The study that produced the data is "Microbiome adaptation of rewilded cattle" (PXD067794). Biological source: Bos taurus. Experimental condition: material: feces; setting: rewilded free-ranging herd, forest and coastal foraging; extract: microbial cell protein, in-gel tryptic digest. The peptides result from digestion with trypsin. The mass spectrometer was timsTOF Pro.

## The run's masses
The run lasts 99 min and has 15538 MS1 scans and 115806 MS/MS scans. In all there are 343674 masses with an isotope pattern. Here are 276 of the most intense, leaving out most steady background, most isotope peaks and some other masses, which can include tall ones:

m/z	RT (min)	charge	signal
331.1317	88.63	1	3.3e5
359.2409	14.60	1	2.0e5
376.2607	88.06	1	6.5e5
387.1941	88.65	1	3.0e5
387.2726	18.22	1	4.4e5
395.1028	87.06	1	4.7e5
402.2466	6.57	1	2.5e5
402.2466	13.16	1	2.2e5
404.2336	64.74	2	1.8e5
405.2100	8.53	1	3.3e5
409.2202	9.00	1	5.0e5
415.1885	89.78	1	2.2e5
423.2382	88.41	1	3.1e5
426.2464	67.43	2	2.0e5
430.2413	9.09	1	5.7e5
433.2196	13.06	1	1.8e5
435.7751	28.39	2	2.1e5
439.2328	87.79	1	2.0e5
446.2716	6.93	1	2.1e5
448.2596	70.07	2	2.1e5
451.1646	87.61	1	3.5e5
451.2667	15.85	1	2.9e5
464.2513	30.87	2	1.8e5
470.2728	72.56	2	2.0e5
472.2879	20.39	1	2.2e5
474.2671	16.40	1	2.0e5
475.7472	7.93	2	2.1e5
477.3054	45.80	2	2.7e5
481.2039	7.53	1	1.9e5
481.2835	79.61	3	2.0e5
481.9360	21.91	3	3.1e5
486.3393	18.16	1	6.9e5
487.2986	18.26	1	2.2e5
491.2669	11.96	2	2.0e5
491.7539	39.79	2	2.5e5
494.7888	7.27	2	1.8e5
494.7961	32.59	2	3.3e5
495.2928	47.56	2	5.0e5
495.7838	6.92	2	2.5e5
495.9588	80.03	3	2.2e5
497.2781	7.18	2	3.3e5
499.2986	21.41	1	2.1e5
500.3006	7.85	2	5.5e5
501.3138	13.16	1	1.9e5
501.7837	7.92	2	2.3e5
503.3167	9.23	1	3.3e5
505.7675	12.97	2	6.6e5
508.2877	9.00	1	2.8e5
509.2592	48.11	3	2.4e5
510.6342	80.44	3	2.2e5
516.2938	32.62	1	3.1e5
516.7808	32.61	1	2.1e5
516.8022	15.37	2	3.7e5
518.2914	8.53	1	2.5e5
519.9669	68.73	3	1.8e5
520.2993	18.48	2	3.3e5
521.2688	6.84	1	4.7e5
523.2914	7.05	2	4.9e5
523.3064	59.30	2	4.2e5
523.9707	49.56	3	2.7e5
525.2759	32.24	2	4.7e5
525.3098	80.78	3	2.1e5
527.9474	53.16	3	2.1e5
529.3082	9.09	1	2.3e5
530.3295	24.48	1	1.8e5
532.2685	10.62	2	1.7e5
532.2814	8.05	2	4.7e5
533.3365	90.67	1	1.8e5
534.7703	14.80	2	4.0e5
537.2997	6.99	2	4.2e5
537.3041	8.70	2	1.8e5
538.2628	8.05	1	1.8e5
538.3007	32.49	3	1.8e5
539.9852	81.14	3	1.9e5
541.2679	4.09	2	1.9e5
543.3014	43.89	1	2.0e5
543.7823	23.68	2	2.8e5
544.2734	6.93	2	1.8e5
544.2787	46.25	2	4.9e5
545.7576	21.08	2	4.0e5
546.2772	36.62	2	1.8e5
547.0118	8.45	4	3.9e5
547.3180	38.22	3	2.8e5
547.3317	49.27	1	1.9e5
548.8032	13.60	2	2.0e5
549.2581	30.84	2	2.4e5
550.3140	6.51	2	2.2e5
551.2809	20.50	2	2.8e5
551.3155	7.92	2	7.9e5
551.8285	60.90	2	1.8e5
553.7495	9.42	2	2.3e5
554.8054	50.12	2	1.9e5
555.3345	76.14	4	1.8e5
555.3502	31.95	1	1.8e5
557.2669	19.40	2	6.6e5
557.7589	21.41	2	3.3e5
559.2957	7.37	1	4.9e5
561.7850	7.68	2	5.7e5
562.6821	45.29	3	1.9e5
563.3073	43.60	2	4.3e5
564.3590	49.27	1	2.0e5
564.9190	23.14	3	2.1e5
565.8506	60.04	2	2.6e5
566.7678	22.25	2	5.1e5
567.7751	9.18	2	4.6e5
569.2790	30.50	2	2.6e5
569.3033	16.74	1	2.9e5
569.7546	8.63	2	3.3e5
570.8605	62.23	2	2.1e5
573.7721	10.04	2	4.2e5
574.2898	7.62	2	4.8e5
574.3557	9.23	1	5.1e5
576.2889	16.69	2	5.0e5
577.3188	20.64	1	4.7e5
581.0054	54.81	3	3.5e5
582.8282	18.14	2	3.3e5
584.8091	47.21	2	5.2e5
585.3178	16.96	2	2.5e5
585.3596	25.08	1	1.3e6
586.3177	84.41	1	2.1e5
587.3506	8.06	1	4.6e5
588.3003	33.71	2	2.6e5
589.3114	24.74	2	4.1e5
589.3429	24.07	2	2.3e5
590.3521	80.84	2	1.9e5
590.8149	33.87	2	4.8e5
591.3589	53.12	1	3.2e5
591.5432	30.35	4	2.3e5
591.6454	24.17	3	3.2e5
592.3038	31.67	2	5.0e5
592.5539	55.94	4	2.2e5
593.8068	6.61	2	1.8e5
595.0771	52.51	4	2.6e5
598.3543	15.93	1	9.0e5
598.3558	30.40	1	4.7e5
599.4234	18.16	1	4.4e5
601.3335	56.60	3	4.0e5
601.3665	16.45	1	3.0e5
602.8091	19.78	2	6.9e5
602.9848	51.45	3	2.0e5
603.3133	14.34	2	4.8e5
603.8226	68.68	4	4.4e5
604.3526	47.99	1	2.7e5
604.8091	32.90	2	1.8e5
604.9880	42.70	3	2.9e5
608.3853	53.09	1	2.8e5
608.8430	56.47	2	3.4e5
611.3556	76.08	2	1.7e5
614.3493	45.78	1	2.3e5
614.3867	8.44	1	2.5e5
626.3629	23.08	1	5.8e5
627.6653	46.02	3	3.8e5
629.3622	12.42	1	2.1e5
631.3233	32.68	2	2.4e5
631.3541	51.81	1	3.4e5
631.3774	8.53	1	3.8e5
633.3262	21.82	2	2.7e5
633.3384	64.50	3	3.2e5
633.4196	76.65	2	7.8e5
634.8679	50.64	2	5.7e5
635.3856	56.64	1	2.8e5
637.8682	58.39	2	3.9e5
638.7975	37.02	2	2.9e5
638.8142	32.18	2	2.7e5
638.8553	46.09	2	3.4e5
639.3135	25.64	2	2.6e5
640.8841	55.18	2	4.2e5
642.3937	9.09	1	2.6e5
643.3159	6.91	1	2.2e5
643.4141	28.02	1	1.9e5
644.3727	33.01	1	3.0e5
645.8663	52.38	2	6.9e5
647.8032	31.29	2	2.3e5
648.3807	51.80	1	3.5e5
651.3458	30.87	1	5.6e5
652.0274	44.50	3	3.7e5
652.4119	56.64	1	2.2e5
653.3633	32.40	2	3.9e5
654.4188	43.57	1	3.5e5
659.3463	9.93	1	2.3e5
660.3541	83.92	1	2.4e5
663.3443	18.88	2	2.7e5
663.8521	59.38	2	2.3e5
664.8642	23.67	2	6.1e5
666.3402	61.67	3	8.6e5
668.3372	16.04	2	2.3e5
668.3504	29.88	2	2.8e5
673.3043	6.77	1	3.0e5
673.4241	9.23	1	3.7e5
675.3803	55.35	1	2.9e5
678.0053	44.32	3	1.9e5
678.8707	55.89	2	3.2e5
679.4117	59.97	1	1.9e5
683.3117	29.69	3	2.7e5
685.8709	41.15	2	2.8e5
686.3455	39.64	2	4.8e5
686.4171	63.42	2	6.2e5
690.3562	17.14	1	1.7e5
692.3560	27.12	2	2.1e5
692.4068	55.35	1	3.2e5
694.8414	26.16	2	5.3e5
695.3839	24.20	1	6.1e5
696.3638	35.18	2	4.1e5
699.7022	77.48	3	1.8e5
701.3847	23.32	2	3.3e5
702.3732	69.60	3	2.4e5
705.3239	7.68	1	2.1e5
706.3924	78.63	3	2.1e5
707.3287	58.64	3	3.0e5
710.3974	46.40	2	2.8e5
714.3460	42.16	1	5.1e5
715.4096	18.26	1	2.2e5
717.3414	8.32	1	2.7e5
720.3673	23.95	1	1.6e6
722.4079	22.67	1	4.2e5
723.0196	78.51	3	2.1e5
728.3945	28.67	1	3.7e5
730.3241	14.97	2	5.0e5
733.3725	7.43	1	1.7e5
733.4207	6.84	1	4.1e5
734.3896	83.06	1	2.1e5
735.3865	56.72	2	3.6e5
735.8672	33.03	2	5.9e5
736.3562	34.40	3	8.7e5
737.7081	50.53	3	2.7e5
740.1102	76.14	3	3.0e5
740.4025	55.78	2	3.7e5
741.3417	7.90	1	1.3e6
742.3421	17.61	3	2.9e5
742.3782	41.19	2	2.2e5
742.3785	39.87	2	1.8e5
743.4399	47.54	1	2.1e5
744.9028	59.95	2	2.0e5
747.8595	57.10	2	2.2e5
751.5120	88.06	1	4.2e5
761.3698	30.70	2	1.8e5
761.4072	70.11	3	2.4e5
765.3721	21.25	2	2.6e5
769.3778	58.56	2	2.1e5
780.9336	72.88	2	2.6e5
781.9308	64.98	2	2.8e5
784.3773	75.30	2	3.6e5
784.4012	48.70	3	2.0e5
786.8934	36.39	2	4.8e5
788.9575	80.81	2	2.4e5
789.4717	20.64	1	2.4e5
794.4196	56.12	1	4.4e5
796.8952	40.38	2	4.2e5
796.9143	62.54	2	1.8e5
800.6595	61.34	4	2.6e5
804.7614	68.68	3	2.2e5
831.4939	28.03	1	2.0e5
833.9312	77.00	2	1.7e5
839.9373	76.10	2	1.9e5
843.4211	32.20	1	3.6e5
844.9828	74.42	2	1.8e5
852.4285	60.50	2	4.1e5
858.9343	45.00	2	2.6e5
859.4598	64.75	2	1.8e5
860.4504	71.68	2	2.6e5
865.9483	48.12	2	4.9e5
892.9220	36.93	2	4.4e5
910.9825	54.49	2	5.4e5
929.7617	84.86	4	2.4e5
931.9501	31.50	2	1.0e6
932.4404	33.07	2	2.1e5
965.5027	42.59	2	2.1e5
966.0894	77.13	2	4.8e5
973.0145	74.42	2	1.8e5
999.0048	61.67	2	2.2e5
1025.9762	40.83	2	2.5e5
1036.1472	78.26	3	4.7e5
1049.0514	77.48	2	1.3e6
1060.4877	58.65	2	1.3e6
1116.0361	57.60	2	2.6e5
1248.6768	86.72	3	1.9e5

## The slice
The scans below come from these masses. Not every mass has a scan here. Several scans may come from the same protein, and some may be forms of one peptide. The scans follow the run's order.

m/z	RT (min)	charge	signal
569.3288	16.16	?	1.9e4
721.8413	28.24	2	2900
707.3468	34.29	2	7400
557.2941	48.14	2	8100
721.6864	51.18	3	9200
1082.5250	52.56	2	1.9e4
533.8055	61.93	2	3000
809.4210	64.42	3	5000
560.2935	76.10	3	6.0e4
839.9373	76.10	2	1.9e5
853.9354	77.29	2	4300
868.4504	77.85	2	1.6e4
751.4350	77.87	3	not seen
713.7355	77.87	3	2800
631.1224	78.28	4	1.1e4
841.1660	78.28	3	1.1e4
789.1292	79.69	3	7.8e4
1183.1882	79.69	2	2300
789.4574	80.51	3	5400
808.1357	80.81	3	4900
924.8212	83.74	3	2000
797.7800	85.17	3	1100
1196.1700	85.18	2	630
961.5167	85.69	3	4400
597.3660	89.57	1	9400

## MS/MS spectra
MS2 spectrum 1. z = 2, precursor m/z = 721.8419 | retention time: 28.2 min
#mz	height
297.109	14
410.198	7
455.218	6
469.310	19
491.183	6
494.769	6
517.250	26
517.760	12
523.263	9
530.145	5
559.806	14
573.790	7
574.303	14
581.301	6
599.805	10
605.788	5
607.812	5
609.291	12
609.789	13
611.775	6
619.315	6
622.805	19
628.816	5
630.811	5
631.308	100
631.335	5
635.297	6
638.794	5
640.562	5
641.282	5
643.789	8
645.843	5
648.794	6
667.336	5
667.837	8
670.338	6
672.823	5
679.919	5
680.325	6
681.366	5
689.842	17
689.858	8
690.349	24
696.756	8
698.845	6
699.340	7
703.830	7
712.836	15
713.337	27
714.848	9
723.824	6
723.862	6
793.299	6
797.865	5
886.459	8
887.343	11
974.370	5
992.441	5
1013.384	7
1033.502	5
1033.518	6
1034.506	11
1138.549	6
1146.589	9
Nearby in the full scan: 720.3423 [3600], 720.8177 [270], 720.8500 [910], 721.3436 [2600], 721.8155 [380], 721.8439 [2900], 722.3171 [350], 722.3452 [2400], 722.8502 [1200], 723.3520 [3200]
Fragment annotation:
297.109: y2 +DY
410.198: y3 +L
887.343: y7
974.370: y8 +S
469.310: b4
886.459: b8
1033.502: b9 +M(ox)
517.250: b9^2
1146.589: b10 +L
573.790: b10^2
631.308: b11^2 +D
622.805: b11-17^2
689.842: precursor-64^2
712.836: precursor-18^2
713.337: precursor-17^2
491.183: int DM(ox)LD
690.349: precursor-64^2 M+1
Rank 1: IKVQSSQDM(ox)LDY, 95%

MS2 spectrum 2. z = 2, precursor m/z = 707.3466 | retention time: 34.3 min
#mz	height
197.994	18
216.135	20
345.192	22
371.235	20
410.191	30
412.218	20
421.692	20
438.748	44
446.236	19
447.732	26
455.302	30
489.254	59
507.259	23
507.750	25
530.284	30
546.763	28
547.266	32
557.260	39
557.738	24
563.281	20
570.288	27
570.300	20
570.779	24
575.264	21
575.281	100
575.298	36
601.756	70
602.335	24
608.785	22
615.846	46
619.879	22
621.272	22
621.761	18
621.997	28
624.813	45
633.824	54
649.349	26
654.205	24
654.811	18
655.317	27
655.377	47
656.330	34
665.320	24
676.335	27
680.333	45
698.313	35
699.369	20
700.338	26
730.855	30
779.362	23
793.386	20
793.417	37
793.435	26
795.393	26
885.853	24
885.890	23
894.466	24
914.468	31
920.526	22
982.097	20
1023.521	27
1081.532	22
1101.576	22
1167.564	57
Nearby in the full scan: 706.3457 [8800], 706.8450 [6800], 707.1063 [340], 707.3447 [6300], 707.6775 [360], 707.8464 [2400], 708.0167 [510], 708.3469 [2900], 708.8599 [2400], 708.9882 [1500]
Fragment annotation:
621.272: y6
680.333: b6
793.417: b7 +L
894.466: b8 +T
447.732: b8^2
1023.521: b9 +E
1167.564: b11 +SG
633.824: b12^2 +V
546.763: b10-18^2
547.266: b10-17^2
575.281: b11-18^2
624.813: b12-18^2
Rank 1: HQATLELTESGVE, 99%

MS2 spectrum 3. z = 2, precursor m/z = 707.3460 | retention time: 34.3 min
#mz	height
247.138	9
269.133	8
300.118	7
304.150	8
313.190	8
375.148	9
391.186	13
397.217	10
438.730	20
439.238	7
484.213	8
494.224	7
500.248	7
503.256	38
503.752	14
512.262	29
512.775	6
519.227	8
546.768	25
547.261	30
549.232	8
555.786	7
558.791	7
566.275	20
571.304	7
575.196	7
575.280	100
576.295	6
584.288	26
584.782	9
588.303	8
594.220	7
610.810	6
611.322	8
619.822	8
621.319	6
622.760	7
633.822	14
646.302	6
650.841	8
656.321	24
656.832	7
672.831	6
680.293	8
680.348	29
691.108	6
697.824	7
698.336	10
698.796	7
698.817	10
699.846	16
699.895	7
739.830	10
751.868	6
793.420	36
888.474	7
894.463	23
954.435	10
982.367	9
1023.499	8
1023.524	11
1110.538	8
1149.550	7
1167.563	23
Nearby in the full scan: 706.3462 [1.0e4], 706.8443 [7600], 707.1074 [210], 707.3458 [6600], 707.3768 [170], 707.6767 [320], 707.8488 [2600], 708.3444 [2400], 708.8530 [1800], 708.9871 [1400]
The same precursor as scan 2 and at about the same time. Recurring here: scan 2's b6, b7, b8, b9, b11 and b12^2.
Fragment annotation:
304.150: y3 +GVE
391.186: y4 +S
680.348: b6
793.420: b7 +L
397.217: b7^2
894.463: b8 +T
1023.499: b9 +E
512.262: b9^2
1110.538: b10 +S
555.786: b10^2
1167.563: b11 +G
584.288: b11^2
633.822: b12^2 +V
438.730: b8-18^2
503.256: b9-18^2
503.752: b9-17^2
546.768: b10-18^2
547.261: b10-17^2
1149.550: b11-18
575.280: b11-18^2
698.336: precursor-18^2
Rank 1: HQATLELTESGVE, 99%

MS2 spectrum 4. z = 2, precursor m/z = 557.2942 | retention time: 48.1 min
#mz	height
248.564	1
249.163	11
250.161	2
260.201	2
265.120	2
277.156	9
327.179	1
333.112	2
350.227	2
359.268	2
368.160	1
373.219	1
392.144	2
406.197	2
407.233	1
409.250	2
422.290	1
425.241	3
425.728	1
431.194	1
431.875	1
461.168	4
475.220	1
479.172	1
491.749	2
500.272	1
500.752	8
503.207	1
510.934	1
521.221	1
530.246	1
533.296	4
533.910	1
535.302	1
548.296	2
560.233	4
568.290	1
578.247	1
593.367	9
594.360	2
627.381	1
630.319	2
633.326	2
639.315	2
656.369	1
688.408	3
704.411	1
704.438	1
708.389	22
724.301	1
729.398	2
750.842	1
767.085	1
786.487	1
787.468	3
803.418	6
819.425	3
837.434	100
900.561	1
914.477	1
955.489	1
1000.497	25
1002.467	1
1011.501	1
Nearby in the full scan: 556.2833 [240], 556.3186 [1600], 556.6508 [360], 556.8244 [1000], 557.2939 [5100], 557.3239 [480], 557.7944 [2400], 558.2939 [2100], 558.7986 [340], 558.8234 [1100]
Fragment annotation:
260.201: y2 +LK
359.268: y3 +V
593.367: y5 +FS
708.389: y6 +D
837.434: y7 +Q(deam)
1000.497: y8 +Y
500.752: y8^2
277.156: b2 +LY
406.197: b3 +Q(deam)
521.221: b4 +D
819.425: y7-18
491.749: y8-18^2
503.207: b4-18
249.163: a2
548.296: precursor-18^2
392.144: int Q(deam)DF
Rank 1: LYQ(deam)DFSVLK, 99%

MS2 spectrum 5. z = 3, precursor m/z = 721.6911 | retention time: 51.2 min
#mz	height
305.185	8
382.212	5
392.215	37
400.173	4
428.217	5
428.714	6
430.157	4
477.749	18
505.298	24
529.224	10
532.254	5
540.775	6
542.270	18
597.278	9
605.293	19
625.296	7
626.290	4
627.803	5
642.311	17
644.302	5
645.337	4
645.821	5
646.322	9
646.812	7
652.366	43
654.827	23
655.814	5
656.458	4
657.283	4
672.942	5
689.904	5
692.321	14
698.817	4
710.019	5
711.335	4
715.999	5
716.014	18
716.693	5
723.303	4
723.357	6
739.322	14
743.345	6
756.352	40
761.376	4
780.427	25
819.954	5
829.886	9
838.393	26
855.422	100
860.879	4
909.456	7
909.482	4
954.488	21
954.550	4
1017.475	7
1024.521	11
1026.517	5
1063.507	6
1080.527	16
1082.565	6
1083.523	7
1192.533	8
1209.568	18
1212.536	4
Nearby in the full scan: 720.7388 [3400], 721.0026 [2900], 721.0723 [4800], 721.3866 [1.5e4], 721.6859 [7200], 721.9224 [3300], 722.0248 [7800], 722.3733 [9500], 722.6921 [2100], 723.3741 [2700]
Fragment annotation:
305.185: y3 +ASK
392.215: y4 +S
505.298: y5 +I
652.366: y6 +F
780.427: y7 +Q
909.456: y8 +E
1080.527: y10 +GN
540.775: y10^2
1209.568: y11 +E
605.293: y11^2
654.827: y12^2 +V
761.376: y14^2 +NV
529.224: b5
642.311: b6 +I
756.352: b7 +N
855.422: b8 +V
954.488: b9 +V
1083.523: b10 +E
1063.507: y10-17
532.254: y10-17^2
1192.533: y11-17
645.821: y12-18^2
646.322: y12-17^2
739.322: b7-17
838.393: b8-17
716.014: precursor-17^3
430.157: int EGNE
Rank 1: LGEDNINVVEGNEQFISASK, 99%

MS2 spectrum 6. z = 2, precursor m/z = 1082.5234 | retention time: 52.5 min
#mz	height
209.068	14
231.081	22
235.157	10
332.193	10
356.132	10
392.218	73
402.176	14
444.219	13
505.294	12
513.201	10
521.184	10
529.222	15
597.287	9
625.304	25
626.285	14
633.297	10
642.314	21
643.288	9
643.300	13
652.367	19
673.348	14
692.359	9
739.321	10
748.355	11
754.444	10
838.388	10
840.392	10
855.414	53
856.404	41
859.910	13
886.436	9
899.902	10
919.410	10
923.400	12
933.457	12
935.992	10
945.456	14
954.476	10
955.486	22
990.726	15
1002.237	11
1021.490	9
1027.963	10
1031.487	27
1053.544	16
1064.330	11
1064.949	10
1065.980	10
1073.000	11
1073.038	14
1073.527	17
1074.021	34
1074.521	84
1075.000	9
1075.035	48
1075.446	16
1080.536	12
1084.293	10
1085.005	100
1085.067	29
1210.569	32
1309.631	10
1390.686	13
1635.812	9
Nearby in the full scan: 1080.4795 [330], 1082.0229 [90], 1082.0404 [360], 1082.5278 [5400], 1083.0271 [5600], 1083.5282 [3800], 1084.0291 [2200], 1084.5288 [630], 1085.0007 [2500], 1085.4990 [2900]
Fragment annotation:
392.218: y4
505.294: y5 +I
652.367: y6 +F
1210.569: y11
1309.631: y12 +V
1635.812: y15 +INV
529.222: b5
642.314: b6 +I
855.414: b8 +NV
954.476: b9 +V
1390.686: y13-18
739.321: b7-17
838.388: b8-17
1073.527: precursor-18^2
1074.021: precursor-17^2
1074.521: precursor-17^2 M+1
Rank 1: LGEDNINVVEGNEQ(deam)FISASK, 45%; or LGEDNINVVEGN(deam)EQFISASK, 30%

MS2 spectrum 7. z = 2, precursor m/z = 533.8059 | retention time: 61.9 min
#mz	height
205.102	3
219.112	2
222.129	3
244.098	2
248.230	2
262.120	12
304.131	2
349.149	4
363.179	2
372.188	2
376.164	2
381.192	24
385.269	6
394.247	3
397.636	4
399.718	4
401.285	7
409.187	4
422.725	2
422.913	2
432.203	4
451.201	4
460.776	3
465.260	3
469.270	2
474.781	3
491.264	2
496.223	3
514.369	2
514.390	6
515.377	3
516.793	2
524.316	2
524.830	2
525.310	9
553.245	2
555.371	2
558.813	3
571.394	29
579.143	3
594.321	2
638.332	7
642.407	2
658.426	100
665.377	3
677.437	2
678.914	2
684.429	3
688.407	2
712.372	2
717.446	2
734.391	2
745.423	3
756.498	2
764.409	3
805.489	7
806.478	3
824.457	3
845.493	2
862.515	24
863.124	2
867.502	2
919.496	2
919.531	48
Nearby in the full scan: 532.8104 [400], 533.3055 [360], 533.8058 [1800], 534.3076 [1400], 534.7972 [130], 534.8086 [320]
Fragment annotation:
401.285: y3 +LLR
514.369: y4 +L
571.394: y5 +G
658.426: y6 +S
805.489: y7 +F
862.515: y8 +G
919.531: y9 +G
262.120: b3 +FGG
409.187: b4 +F
496.223: b5 +S
553.245: b6 +G
394.247: y7-18^2
845.493: y8-17
381.192: a4
349.149: int GGFS
Rank 1: FGGFSGLLLR, 99%

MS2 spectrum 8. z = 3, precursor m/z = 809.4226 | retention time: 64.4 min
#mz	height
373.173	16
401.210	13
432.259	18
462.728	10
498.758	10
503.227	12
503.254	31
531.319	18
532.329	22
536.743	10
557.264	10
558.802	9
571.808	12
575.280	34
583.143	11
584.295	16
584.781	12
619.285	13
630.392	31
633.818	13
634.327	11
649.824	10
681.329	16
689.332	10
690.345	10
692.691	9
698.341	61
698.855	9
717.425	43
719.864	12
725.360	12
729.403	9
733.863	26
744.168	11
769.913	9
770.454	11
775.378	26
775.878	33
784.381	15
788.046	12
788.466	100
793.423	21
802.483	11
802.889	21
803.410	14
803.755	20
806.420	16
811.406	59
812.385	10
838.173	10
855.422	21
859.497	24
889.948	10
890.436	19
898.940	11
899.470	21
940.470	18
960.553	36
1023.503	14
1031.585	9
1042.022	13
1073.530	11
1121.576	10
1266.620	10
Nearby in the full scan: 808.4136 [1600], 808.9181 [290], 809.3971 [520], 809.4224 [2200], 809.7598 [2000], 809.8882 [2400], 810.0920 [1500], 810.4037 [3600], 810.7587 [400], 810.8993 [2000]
Against scan 2, the neutral mass is about 1012.57 Da heavier. Recurring here: that scan's b7, b9 and b12^2.
Fragment annotation:
432.259: y4
531.319: y5 +V
630.392: y6 +V
717.425: y7 +S
788.466: y8 +A
859.497: y9 +A
960.553: y10 +T
1031.585: y11 +A
793.423: b7
1023.503: b9 +TE
584.295: b11^2 +SG
1266.620: b12 +V
633.818: b12^2
698.341: b13^2 +E
733.863: b14^2 +A
784.381: b15^2 +T
855.422: b17^2 +AA
898.940: b18^2 +S
770.454: y8-18
571.808: y12-18^2
503.254: b9-18^2
575.280: b11-18^2
689.332: b13-18^2
725.360: b14-17^2
775.378: b15-18^2
775.878: b15-17^2
889.948: b18-18^2
890.436: b18-17^2
803.410: precursor-18^3
803.755: precursor-17^3
373.173: int ESGV
Rank 1: HQATLELTESGVEATAASVVSVAR, 99%

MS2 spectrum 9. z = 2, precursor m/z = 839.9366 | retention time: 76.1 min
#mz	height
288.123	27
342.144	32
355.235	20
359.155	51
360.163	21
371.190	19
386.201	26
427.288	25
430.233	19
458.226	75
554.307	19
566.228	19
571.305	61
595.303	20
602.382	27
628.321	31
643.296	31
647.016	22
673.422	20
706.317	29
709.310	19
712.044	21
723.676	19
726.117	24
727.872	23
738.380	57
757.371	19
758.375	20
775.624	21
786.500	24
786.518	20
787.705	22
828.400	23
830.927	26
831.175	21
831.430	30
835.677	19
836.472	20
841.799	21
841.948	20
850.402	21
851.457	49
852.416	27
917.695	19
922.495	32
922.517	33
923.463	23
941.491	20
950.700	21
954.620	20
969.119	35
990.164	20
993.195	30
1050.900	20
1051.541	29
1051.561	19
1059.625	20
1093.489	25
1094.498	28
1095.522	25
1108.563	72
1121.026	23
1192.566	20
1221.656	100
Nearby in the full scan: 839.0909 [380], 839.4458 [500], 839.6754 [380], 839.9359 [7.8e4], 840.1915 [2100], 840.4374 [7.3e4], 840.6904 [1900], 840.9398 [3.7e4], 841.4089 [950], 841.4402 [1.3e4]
Fragment annotation:
738.380: y6
851.457: y7 +L
922.495: y8 +A
1051.541: y9 +E
1108.563: y10 +G
1221.656: y11 +L
288.123: b3 +SAE
359.155: b4 +A
458.226: b5 +V
571.305: b6 +L
628.321: b7 +G
757.371: b8 +E
828.400: b9 +A
941.491: b10 +L
830.927: precursor-18^2
831.430: precursor-17^2
371.190: int AEAV
Rank 1: SAEAVLGEALTDFSLR, 99%

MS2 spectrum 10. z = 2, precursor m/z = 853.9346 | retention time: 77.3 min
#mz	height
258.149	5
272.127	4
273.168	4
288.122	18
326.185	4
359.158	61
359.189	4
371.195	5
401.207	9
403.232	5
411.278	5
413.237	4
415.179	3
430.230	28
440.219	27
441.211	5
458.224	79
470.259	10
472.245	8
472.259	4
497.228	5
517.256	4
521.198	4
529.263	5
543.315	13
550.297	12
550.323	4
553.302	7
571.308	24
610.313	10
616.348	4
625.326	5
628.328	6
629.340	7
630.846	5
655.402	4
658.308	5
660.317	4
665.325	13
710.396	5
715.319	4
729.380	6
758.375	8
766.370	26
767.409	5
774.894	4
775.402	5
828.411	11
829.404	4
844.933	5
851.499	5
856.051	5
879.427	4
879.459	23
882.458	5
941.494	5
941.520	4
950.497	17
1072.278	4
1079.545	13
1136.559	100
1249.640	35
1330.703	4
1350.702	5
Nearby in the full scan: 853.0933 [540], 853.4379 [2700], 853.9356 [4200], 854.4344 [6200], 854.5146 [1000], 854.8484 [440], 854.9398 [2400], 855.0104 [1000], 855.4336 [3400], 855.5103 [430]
Relative to scan 9, the neutral mass is about 28.00 Da heavier. Recurring here: scan 9's b3, b4, b5, b6, b7, b9 and b10. Moved by the same mass: scan 9's y6 to 766.370, y7 to 879.459, y8 to 950.497, y9 to 1079.545, y10 to 1136.559.
Fragment annotation:
403.232: y3 +S(fo)LR
550.297: y4 +F
665.325: y5 +D
766.370: y6 +T
879.459: y7 +L
950.497: y8 +A
1079.545: y9 +E
1136.559: y10 +G
1249.640: y11 +L
625.326: y11^2
774.894: y14^2 +EAV
288.122: b3 +SAE
359.158: b4 +A
458.224: b5 +V
571.308: b6 +L
628.328: b7 +G
828.411: b9 +EA
941.494: b10 +L
1330.703: y12-18
440.219: b5-18
553.302: b6-18
610.313: b7-18
430.230: a5
543.315: a6
844.933: precursor-18^2
371.195: int AEAV
413.237: int EAVL
775.402: y14^2 M+1
Rank 1: SAEAVLGEALTDFS(fo)LR, 85%

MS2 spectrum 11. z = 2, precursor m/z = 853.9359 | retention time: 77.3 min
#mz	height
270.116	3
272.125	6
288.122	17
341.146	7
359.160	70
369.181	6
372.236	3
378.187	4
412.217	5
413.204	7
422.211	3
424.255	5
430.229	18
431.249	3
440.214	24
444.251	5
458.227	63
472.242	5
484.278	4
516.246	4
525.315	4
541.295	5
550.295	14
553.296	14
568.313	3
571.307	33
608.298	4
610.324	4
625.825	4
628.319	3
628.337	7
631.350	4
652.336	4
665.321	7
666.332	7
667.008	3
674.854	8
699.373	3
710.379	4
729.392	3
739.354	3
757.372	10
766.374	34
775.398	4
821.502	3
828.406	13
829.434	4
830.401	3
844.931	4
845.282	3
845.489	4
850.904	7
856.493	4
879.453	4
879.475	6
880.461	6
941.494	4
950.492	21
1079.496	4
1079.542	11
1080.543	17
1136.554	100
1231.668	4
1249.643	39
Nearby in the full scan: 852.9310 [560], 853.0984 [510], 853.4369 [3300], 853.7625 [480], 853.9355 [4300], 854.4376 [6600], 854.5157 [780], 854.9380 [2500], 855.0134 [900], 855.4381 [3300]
Same precursor as scan 10 and at about the same time. The peaks in common include that scan's y4, y5, y6, y7, y8, y9, y10 and y11.
Fragment annotation:
550.295: y4
665.321: y5 +D
766.374: y6 +T
879.453: y7 +L
950.492: y8 +A
1079.542: y9 +E
1136.554: y10 +G
1249.643: y11 +L
674.854: y12^2 +V
710.379: y13^2 +A
288.122: b3 +SAE
359.160: b4 +A
458.227: b5 +V
571.307: b6 +L
628.337: b7 +G
757.372: b8 +E
828.406: b9 +A
941.494: b10 +L
341.146: b4-18
440.214: b5-18
553.296: b6-18
610.324: b7-18
739.354: b8-18
430.229: a5
844.931: precursor-18^2
272.125: int AEA
Rank 1: SAEAVLGEALTDFS(fo)LR, 85%

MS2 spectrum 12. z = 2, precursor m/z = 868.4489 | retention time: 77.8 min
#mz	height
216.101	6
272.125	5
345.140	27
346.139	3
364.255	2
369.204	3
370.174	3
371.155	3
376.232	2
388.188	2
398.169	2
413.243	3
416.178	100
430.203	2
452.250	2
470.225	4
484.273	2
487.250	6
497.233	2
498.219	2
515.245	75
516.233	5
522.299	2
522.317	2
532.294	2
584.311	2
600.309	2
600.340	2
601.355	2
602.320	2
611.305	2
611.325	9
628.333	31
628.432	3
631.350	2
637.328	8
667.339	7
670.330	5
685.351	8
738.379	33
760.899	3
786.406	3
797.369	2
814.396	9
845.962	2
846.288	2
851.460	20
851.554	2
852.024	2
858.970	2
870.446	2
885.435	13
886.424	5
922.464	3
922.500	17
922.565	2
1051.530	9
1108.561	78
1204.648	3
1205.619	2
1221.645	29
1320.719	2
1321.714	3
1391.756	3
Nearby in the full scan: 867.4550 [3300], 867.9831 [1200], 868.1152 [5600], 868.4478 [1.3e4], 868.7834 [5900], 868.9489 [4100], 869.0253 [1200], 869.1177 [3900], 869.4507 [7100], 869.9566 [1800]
Compared with scan 9, the neutral mass is about 57.02 Da heavier. The peaks in common include scan 9's y6, y7, y8, y9, y10 and y11. Shifted by that mass: scan 9's b3 to 345.140, b4 to 416.178, b5 to 515.245, b6 to 628.333, b7 to 685.351.
Fragment annotation:
522.299: y4
637.328: y5 +D
738.379: y6 +T
851.460: y7 +L
922.500: y8 +A
1051.530: y9 +E
1108.561: y10 +G
1221.645: y11 +L
611.325: y11^2
1320.719: y12 +V
1391.756: y13 +A
760.899: y14^2 +E
216.101: b2 +(cam)-SA
345.140: b3 +E
416.178: b4 +A
515.245: b5 +V
628.333: b6 +L
685.351: b7 +G
814.396: b8 +E
885.435: b9 +A
602.320: y11-18^2
398.169: b4-18
497.233: b5-18
667.339: b7-18
487.250: a5
272.125: int AEA
1321.714: y12 M+1
Rank 1: (cam)-SAEAVLGEALTDFSLR, 70%

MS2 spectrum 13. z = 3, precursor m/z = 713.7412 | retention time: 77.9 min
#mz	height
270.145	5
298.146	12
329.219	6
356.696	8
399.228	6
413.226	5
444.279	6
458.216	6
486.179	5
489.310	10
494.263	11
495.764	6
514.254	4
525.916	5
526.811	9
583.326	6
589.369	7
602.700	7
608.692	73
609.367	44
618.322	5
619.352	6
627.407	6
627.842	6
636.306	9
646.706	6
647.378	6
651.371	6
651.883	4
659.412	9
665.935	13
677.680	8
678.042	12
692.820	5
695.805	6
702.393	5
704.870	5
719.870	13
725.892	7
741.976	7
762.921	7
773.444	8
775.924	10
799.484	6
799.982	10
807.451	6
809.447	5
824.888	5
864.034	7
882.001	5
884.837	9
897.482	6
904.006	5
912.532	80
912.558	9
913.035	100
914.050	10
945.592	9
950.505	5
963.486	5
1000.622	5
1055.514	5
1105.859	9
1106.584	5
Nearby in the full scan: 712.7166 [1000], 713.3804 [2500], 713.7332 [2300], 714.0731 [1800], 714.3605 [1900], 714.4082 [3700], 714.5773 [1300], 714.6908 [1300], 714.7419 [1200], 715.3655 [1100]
Fragment annotation:
489.310: y5
659.412: y7 +AV
773.444: y8 +N
741.976: y14^2
799.484: y15^2 +D
912.532: y17^2 +PE
608.692: y17^3
514.254: b9^2
904.006: y17-17^2
298.146: b3-18
799.982: y15^2 M+1
913.035: y17^2 M+1
Rank 1: DSLPEDTRLILLNAVALSAK, 80%

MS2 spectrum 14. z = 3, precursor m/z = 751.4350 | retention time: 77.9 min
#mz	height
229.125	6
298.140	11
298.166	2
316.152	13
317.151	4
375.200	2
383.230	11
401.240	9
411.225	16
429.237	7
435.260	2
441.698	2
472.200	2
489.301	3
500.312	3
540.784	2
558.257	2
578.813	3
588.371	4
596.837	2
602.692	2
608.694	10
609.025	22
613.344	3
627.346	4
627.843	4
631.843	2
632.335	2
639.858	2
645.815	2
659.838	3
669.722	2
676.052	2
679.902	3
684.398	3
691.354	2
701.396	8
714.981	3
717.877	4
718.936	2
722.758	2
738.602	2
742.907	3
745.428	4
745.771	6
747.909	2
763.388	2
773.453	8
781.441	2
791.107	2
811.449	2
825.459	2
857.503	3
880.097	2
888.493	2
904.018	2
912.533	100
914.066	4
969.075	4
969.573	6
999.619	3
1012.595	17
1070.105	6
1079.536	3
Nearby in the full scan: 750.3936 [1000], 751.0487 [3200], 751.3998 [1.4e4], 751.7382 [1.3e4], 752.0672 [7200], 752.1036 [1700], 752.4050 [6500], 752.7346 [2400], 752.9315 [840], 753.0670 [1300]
Fragment annotation:
489.301: y5
588.371: y6 +V
773.453: y8 +NA
999.619: y10 +LL
500.312: y10^2
912.533: y17^2
969.075: y18^2 +L
1012.595: y19^2 +S
1070.105: y20^2 +D
316.152: b3 +LDS
429.237: b4 +L
627.346: b11^2
401.240: y4-17
435.260: y9-17^2
904.018: y17-17^2
298.140: b3-18
411.225: b4-18
745.428: precursor-18^3
627.843: b11^2 M+1
969.573: y18^2 M+1
Rank 1: LDSLPEDTRLILLNAVALSAK, 90%

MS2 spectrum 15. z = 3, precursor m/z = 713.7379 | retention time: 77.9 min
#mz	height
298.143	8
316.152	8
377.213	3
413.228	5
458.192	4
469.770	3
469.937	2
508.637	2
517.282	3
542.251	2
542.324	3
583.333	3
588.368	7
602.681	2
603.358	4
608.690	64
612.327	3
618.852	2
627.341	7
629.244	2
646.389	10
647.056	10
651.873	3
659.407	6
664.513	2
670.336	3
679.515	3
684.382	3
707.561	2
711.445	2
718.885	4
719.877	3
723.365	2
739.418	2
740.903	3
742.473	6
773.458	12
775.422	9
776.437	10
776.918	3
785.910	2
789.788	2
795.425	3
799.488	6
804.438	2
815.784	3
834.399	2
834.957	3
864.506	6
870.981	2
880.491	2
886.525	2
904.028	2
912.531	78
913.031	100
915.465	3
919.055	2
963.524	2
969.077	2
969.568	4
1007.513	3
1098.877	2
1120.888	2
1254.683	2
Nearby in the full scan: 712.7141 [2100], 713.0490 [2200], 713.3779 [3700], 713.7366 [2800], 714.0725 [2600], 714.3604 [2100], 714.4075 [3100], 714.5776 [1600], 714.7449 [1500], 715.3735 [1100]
Against scan 14, the neutral mass is about 113.09 Da lighter. The peaks in common include scan 14's y6, y8, y17^2 and y18^2. Moved by the same mass: scan 14's b4 to 316.152 (b3 here), y10 to 886.525 (y9 here).
Fragment annotation:
588.368: y6
659.407: y7 +A
773.458: y8 +N
886.525: y9 +L
799.488: y15^2
912.531: y17^2 +PE
608.690: y17^3
969.077: y18^2 +L
646.389: y18^3
316.152: b3 +DSL
542.251: b5 +PE
627.341: b11^2
740.903: b13^2 +LN
776.437: b14^2 +A
904.028: y17-17^2
298.143: b3-18
913.031: y17^2 M+1
Rank 1: DSLPEDTRLILLNAVALSAK, 90%

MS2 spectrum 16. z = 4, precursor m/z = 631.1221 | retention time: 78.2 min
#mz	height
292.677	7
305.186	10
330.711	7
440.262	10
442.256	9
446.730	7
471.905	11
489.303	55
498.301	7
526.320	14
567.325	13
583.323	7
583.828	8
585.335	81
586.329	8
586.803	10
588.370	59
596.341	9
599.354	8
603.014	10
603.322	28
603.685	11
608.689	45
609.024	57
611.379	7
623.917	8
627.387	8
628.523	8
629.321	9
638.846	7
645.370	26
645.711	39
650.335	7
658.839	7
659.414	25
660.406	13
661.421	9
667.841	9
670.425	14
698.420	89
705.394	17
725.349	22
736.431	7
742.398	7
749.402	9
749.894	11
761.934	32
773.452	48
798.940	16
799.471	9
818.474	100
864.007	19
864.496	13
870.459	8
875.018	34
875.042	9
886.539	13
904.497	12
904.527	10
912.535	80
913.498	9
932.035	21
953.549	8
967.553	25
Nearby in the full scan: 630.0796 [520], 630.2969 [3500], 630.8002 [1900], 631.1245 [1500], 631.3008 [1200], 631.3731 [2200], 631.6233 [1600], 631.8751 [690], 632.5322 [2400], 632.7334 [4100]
Relative to scan 14, this peptide measures about 269.18 Da heavier. The peaks in common include scan 14's y5, y6, y8 and y17^2. Shifted by that mass, divided by the ion's charge: that scan's b3 to 585.335 (b5 here), b4 to 698.420 (b6 here), b11^2 to 761.934 (b13^2 here).
Fragment annotation:
305.186: y3 +SAK
489.303: y5 +AL
588.370: y6 +V
659.414: y7 +A
773.452: y8 +N
886.539: y9 +L
799.471: y15^2
864.007: y16^2 +E
912.535: y17^2 +P
608.689: y17^3
498.301: b4
585.335: b5 +S
698.420: b6 +L
705.394: b12^2
761.934: b13^2 +I
818.474: b14^2 +L
875.018: b15^2 +L
932.035: b16^2 +N
967.553: b17^2 +A
645.370: b17^3
567.325: b5-18
670.425: a6
609.024: y17^3 M+1
Rank 1: RLLDSLPEDTRLILLNAVALSAK, 99%

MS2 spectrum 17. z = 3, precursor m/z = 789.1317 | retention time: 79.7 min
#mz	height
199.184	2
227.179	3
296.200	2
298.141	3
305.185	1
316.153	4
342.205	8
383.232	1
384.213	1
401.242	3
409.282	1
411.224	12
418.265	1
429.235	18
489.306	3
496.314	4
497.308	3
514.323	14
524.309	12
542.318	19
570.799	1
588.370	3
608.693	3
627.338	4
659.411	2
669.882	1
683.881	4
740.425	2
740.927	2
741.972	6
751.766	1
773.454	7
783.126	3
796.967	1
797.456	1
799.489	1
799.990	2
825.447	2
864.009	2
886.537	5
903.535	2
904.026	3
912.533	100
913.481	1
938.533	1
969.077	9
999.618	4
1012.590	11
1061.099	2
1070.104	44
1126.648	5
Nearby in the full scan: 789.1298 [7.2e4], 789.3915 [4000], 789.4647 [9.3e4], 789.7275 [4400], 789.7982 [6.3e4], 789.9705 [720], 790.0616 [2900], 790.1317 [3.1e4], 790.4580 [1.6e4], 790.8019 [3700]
Against scan 14, this peptide measures about 113.09 Da heavier. Recurring here: scan 14's y5, y6, y8, y10, y17^2, y18^2, y19^2 and y20^2. Shifted by that mass, divided by the ion's charge: that scan's b3 to 429.235 (b4 here), b4 to 542.318 (b5 here), b11^2 to 683.881 (b12^2 here).
Fragment annotation:
305.185: y3 +SAK
418.265: y4 +L
489.306: y5 +A
588.370: y6 +V
659.411: y7 +A
773.454: y8 +N
886.537: y9 +L
999.618: y10 +L
741.972: y14^2
799.489: y15^2 +D
864.009: y16^2 +E
912.533: y17^2 +P
969.077: y18^2 +L
1012.590: y19^2 +S
1070.104: y20^2 +D
1126.648: y21^2 +L
227.179: b2 +LL
342.205: b3 +D
429.235: b4 +S
542.318: b5 +L
570.799: b10^2
627.338: b11^2 +L
683.881: b12^2 +I
740.425: b13^2 +L
796.967: b14^2 +L
401.242: y4-17
903.535: y17-18^2
904.026: y17-17^2
1061.099: y20-18^2
411.224: b4-18
524.309: b5-18
199.184: a2
514.323: a5
783.126: precursor-18^3
298.141: int LDS-18
316.153: int LDS
740.927: b13^2 M+1
799.990: y15^2 M+1
Rank 1: LLDSLPEDTRLILLNAVALSAK, 99%

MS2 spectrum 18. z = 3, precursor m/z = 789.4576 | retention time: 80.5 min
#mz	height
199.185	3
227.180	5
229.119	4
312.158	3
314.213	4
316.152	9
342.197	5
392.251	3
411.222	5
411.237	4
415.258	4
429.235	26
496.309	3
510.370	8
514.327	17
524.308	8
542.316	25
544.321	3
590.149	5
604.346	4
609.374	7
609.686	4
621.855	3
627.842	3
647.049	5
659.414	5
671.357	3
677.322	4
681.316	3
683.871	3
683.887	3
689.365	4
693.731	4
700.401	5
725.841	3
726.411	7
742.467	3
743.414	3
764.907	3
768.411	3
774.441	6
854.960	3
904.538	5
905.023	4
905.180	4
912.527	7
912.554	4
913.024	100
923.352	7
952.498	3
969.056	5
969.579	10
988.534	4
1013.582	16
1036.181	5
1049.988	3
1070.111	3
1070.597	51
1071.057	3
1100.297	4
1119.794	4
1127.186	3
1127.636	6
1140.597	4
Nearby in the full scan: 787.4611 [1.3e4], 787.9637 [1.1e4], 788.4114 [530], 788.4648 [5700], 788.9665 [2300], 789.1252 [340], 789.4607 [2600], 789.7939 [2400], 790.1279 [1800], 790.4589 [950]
Relative to scan 17, the neutral mass is about 0.98 Da heavier. Shared peaks include that scan's b3, b4, b5, b12^2 and y7. Shifted by that mass, divided by the ion's charge: that scan's y8 to 774.441, y14^2 to 742.467, y17^2 to 913.024, y18^2 to 969.579, y20^2 to 1070.597.
Fragment annotation:
659.414: y7
774.441: y8 +N(deam)
742.467: y14^2
913.024: y17^2 +PED
969.579: y18^2 +L
1070.597: y20^2 +DS
342.197: b3 +LLD
429.235: b4 +S
542.316: b5 +L
768.411: b7 +PE
1140.597: b10 +DTR
683.887: b12^2 +LI
411.222: b4-18
524.308: b5-18
314.213: a3
514.327: a5
229.119: int LD
316.152: int LDS
Rank 1: LLDSLPEDTRLILLN(deam)AVALSAK, 85%

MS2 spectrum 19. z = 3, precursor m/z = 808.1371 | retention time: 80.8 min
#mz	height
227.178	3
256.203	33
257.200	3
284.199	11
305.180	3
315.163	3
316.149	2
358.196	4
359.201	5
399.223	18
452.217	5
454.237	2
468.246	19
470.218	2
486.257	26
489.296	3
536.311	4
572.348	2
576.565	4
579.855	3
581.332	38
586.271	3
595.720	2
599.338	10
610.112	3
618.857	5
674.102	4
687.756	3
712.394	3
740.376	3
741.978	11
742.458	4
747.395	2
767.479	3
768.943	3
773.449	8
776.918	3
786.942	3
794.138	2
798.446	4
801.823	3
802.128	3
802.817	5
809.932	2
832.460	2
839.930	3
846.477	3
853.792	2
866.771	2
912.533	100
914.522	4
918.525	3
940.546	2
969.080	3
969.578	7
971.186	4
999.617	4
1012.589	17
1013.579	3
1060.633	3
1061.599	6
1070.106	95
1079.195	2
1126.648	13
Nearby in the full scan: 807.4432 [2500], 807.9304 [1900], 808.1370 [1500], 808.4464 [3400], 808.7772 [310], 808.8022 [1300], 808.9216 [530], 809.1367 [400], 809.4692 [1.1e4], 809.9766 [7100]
Against scan 17, the neutral mass is about 57.02 Da heavier. Shared peaks include that scan's y8, y10, y14^2, y17^2, y18^2, y19^2, y20^2 and y21^2. Shifted by that mass, divided by the ion's charge: scan 17's b2 to 284.199, b3 to 399.223, b4 to 486.257, b5 to 599.338, b12^2 to 712.394.
Fragment annotation:
305.180: y3 +SAK
489.296: y5 +AL
773.449: y8 +NAV
999.617: y10 +LL
741.978: y14^2
912.533: y17^2 +PED
969.080: y18^2 +L
1012.589: y19^2 +S
1070.106: y20^2 +D
1126.648: y21^2 +L
284.199: b2 +(cam)-LL
399.223: b3 +D
486.257: b4 +S
599.338: b5 +L
712.394: b12^2
768.943: b13^2 +L
1061.599: y20-17^2
468.246: b4-18
581.332: b5-18
256.203: a2
802.128: precursor-18^3
227.178: int LI
316.149: int LDS
Rank 1: (cam)-LLDSLPEDTRLILLNAVALSAK, 90%

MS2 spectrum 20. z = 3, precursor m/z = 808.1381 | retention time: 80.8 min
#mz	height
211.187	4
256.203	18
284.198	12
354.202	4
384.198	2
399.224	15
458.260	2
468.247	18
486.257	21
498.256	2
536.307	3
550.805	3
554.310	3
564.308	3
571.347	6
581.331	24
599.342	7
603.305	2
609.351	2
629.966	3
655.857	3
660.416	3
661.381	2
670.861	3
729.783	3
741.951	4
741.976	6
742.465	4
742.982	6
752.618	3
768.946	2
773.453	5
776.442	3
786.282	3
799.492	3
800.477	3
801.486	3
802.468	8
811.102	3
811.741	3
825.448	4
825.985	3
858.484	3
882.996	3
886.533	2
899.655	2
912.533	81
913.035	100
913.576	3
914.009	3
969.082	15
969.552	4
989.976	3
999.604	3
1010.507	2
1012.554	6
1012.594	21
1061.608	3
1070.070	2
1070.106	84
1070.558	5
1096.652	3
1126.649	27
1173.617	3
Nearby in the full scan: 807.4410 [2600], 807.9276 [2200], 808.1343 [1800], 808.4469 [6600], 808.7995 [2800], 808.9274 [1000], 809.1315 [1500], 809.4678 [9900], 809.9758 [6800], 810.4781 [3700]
Same precursor as scan 19 and at about the same time. The peaks in common include scan 19's y8, y10, y14^2, y17^2, y18^2, y19^2, y20^2 and y21^2.
Fragment annotation:
773.453: y8
886.533: y9 +L
999.604: y10 +L
741.976: y14^2
799.492: y15^2 +D
912.533: y17^2 +PE
969.082: y18^2 +L
1012.594: y19^2 +S
1070.106: y20^2 +D
1126.649: y21^2 +L
284.198: b2 +(cam)-LL
399.224: b3 +D
486.257: b4 +S
599.342: b5 +L
825.448: b7 +PE
655.857: b11^2
768.946: b13^2 +IL
571.347: y6-17
1061.608: y20-17^2
468.247: b4-18
581.331: b5-18
256.203: a2
458.260: a4
802.468: precursor-17^3
913.035: y17^2 M+1
Rank 1: (cam)-LLDSLPEDTRLILLNAVALSAK, 85%

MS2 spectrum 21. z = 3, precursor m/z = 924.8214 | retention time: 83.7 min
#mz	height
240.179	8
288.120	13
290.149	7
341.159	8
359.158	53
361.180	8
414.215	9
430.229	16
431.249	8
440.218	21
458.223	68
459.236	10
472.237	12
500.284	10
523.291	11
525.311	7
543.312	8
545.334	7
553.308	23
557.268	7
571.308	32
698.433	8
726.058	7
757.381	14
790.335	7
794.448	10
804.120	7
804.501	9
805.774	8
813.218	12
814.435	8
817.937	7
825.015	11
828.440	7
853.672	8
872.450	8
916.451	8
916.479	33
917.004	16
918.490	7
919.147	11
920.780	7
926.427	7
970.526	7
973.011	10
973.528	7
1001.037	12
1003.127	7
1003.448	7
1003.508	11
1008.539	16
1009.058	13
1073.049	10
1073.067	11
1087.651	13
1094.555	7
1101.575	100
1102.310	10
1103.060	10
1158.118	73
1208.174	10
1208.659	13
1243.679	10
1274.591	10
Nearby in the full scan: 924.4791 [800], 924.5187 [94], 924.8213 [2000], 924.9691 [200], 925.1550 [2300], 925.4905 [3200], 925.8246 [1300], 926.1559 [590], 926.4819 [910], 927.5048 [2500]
Compared with scan 9, this peptide measures about 1093.58 Da heavier. Recurring here: scan 9's b3, b4, b5, b6 and b8.
Fragment annotation:
916.479: y15^2
973.011: y16^2 +L
1008.539: y17^2 +A
1073.067: y18^2 +E
1101.575: y19^2 +G
1158.118: y20^2 +L
288.120: b3 +SAE
359.158: b4 +A
458.223: b5 +V
571.308: b6 +L
757.381: b8 +GE
440.218: b5-18
553.308: b6-18
430.229: a5
543.312: a6
919.147: precursor-17^3
Rank 1: SAEAVLGEALTDFSLRLYQDFSVLK, 90%

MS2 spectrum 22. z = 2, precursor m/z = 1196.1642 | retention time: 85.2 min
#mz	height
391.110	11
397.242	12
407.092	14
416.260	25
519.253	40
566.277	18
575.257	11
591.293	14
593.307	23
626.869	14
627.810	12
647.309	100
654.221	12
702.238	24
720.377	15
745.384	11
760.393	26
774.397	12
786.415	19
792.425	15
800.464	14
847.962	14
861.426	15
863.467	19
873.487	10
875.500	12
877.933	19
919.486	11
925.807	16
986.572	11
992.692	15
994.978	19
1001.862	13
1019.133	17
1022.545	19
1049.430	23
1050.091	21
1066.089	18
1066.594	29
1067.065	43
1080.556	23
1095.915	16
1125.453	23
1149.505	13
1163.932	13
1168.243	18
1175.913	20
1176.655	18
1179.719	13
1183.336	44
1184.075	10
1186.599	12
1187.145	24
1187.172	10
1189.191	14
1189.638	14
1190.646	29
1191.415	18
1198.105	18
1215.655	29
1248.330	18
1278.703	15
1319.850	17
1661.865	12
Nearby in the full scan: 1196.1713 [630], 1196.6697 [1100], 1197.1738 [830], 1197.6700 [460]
Fragment annotation:
519.253: y5
647.309: y7 +GA
760.393: y8 +L
873.487: y9 +L
986.572: y10 +I
1215.655: y12 +TQ
800.464: y16^2
1066.089: y21^2
792.425: b7
863.467: b8 +A
1176.655: b11 +SLL
1187.172: precursor-18^2
1066.594: y21^2 M+1
Rank 1: IFSPFSIASLLTQILLGAGGETR, 90%

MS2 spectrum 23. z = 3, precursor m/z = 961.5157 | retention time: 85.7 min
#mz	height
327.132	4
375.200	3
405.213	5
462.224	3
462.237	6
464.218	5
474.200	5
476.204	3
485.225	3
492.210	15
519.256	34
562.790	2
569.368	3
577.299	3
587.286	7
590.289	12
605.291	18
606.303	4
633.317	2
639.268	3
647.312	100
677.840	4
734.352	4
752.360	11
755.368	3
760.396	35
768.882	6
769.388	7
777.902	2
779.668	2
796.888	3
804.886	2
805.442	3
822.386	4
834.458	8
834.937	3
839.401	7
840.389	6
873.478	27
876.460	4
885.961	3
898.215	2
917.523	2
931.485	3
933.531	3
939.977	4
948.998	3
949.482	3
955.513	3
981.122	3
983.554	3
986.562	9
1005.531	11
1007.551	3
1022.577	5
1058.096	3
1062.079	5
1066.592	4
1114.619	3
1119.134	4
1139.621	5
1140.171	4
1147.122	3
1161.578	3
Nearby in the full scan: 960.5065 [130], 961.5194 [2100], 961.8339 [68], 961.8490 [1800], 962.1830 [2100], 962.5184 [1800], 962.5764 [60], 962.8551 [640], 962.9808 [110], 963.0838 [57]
Relative to scan 22, this peptide measures about 491.21 Da heavier. Recurring here: scan 22's y5, y7, y8, y9 and y10.
Fragment annotation:
405.213: y3 +ETR
462.237: y4 +G
519.256: y5 +G
590.289: y6 +A
647.312: y7 +G
760.396: y8 +L
873.478: y9 +L
986.562: y10 +I
1114.619: y11 +Q
1022.577: y20^2
1139.621: y22^2 +FS
492.210: b4
605.291: b5 +I
752.360: b6 +F
839.401: b7 +S
327.132: b3-18
474.200: b4-18
587.286: b5-18
734.352: b6-18
464.218: a4
577.299: a5
955.513: precursor-18^3
375.200: int NFI
Rank 1: ETNFIFSPFSIASLLTQILLGAGGETR, 99%

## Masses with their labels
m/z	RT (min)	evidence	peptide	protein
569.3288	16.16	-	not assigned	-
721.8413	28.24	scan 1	IKVQSSQDM(ox)LDY	Factor XIIa inhibitor (P50448)
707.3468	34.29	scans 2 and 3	HQATLELTESGVE	a variant or close relative of Factor XIIa inhibitor (P50448)
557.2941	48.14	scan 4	LYQ(deam)DFSVLK	Factor XIIa inhibitor (P50448)
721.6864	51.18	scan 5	LGEDNINVVEGNEQFISASK	PRSS1
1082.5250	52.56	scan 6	LGEDNINVVEGNEQ(deam)FISASK (only a guess)	PRSS1, if the peptide is right
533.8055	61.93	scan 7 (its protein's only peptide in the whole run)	FGGFSGLLLR	BEST4 (rests on one peptide)
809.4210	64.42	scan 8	HQATLELTESGVEATAASVVSVAR	a variant or close relative of Factor XIIa inhibitor (P50448)
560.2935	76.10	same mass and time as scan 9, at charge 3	SAEAVLGEALTDFSLR	Factor XIIa inhibitor (P50448)
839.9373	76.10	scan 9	SAEAVLGEALTDFSLR	Factor XIIa inhibitor (P50448)
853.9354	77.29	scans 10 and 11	SAEAVLGEALTDFS(fo)LR	Factor XIIa inhibitor (P50448)
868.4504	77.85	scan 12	(cam)-SAEAVLGEALTDFSLR (uncertain)	Factor XIIa inhibitor (P50448), if the peptide is right
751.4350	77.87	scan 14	LDSLPEDTRLILLNAVALSAK	Factor XIIa inhibitor (P50448)
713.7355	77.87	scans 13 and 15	DSLPEDTRLILLNAVALSAK	Factor XIIa inhibitor (P50448)
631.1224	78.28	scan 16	RLLDSLPEDTRLILLNAVALSAK	Factor XIIa inhibitor (P50448)
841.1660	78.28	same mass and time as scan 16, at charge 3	RLLDSLPEDTRLILLNAVALSAK	Factor XIIa inhibitor (P50448)
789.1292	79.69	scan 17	LLDSLPEDTRLILLNAVALSAK	Factor XIIa inhibitor (P50448)
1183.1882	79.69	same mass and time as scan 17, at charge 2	LLDSLPEDTRLILLNAVALSAK	Factor XIIa inhibitor (P50448)
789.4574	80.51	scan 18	LLDSLPEDTRLILLN(deam)AVALSAK	Factor XIIa inhibitor (P50448)
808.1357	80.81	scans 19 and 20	(cam)-LLDSLPEDTRLILLNAVALSAK	Factor XIIa inhibitor (P50448)
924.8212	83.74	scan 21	SAEAVLGEALTDFSLRLYQDFSVLK	Factor XIIa inhibitor (P50448)
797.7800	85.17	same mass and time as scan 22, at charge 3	IFSPFSIASLLTQILLGAGGETR	Factor XIIa inhibitor (P50448)
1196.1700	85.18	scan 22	IFSPFSIASLLTQILLGAGGETR	Factor XIIa inhibitor (P50448)
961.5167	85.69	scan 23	ETNFIFSPFSIASLLTQILLGAGGETR	Factor XIIa inhibitor (P50448)
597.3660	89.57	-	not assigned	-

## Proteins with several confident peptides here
- Scans 1, 2, 3, 4, 8, 9, 10, 11, 14, 15, 16, 17, 18, 19, 20, 21, 22 and 23: 12 peptides of Factor XIIa inhibitor (P50448) or of its close relatives. Scans 12 and 13 may belong here too.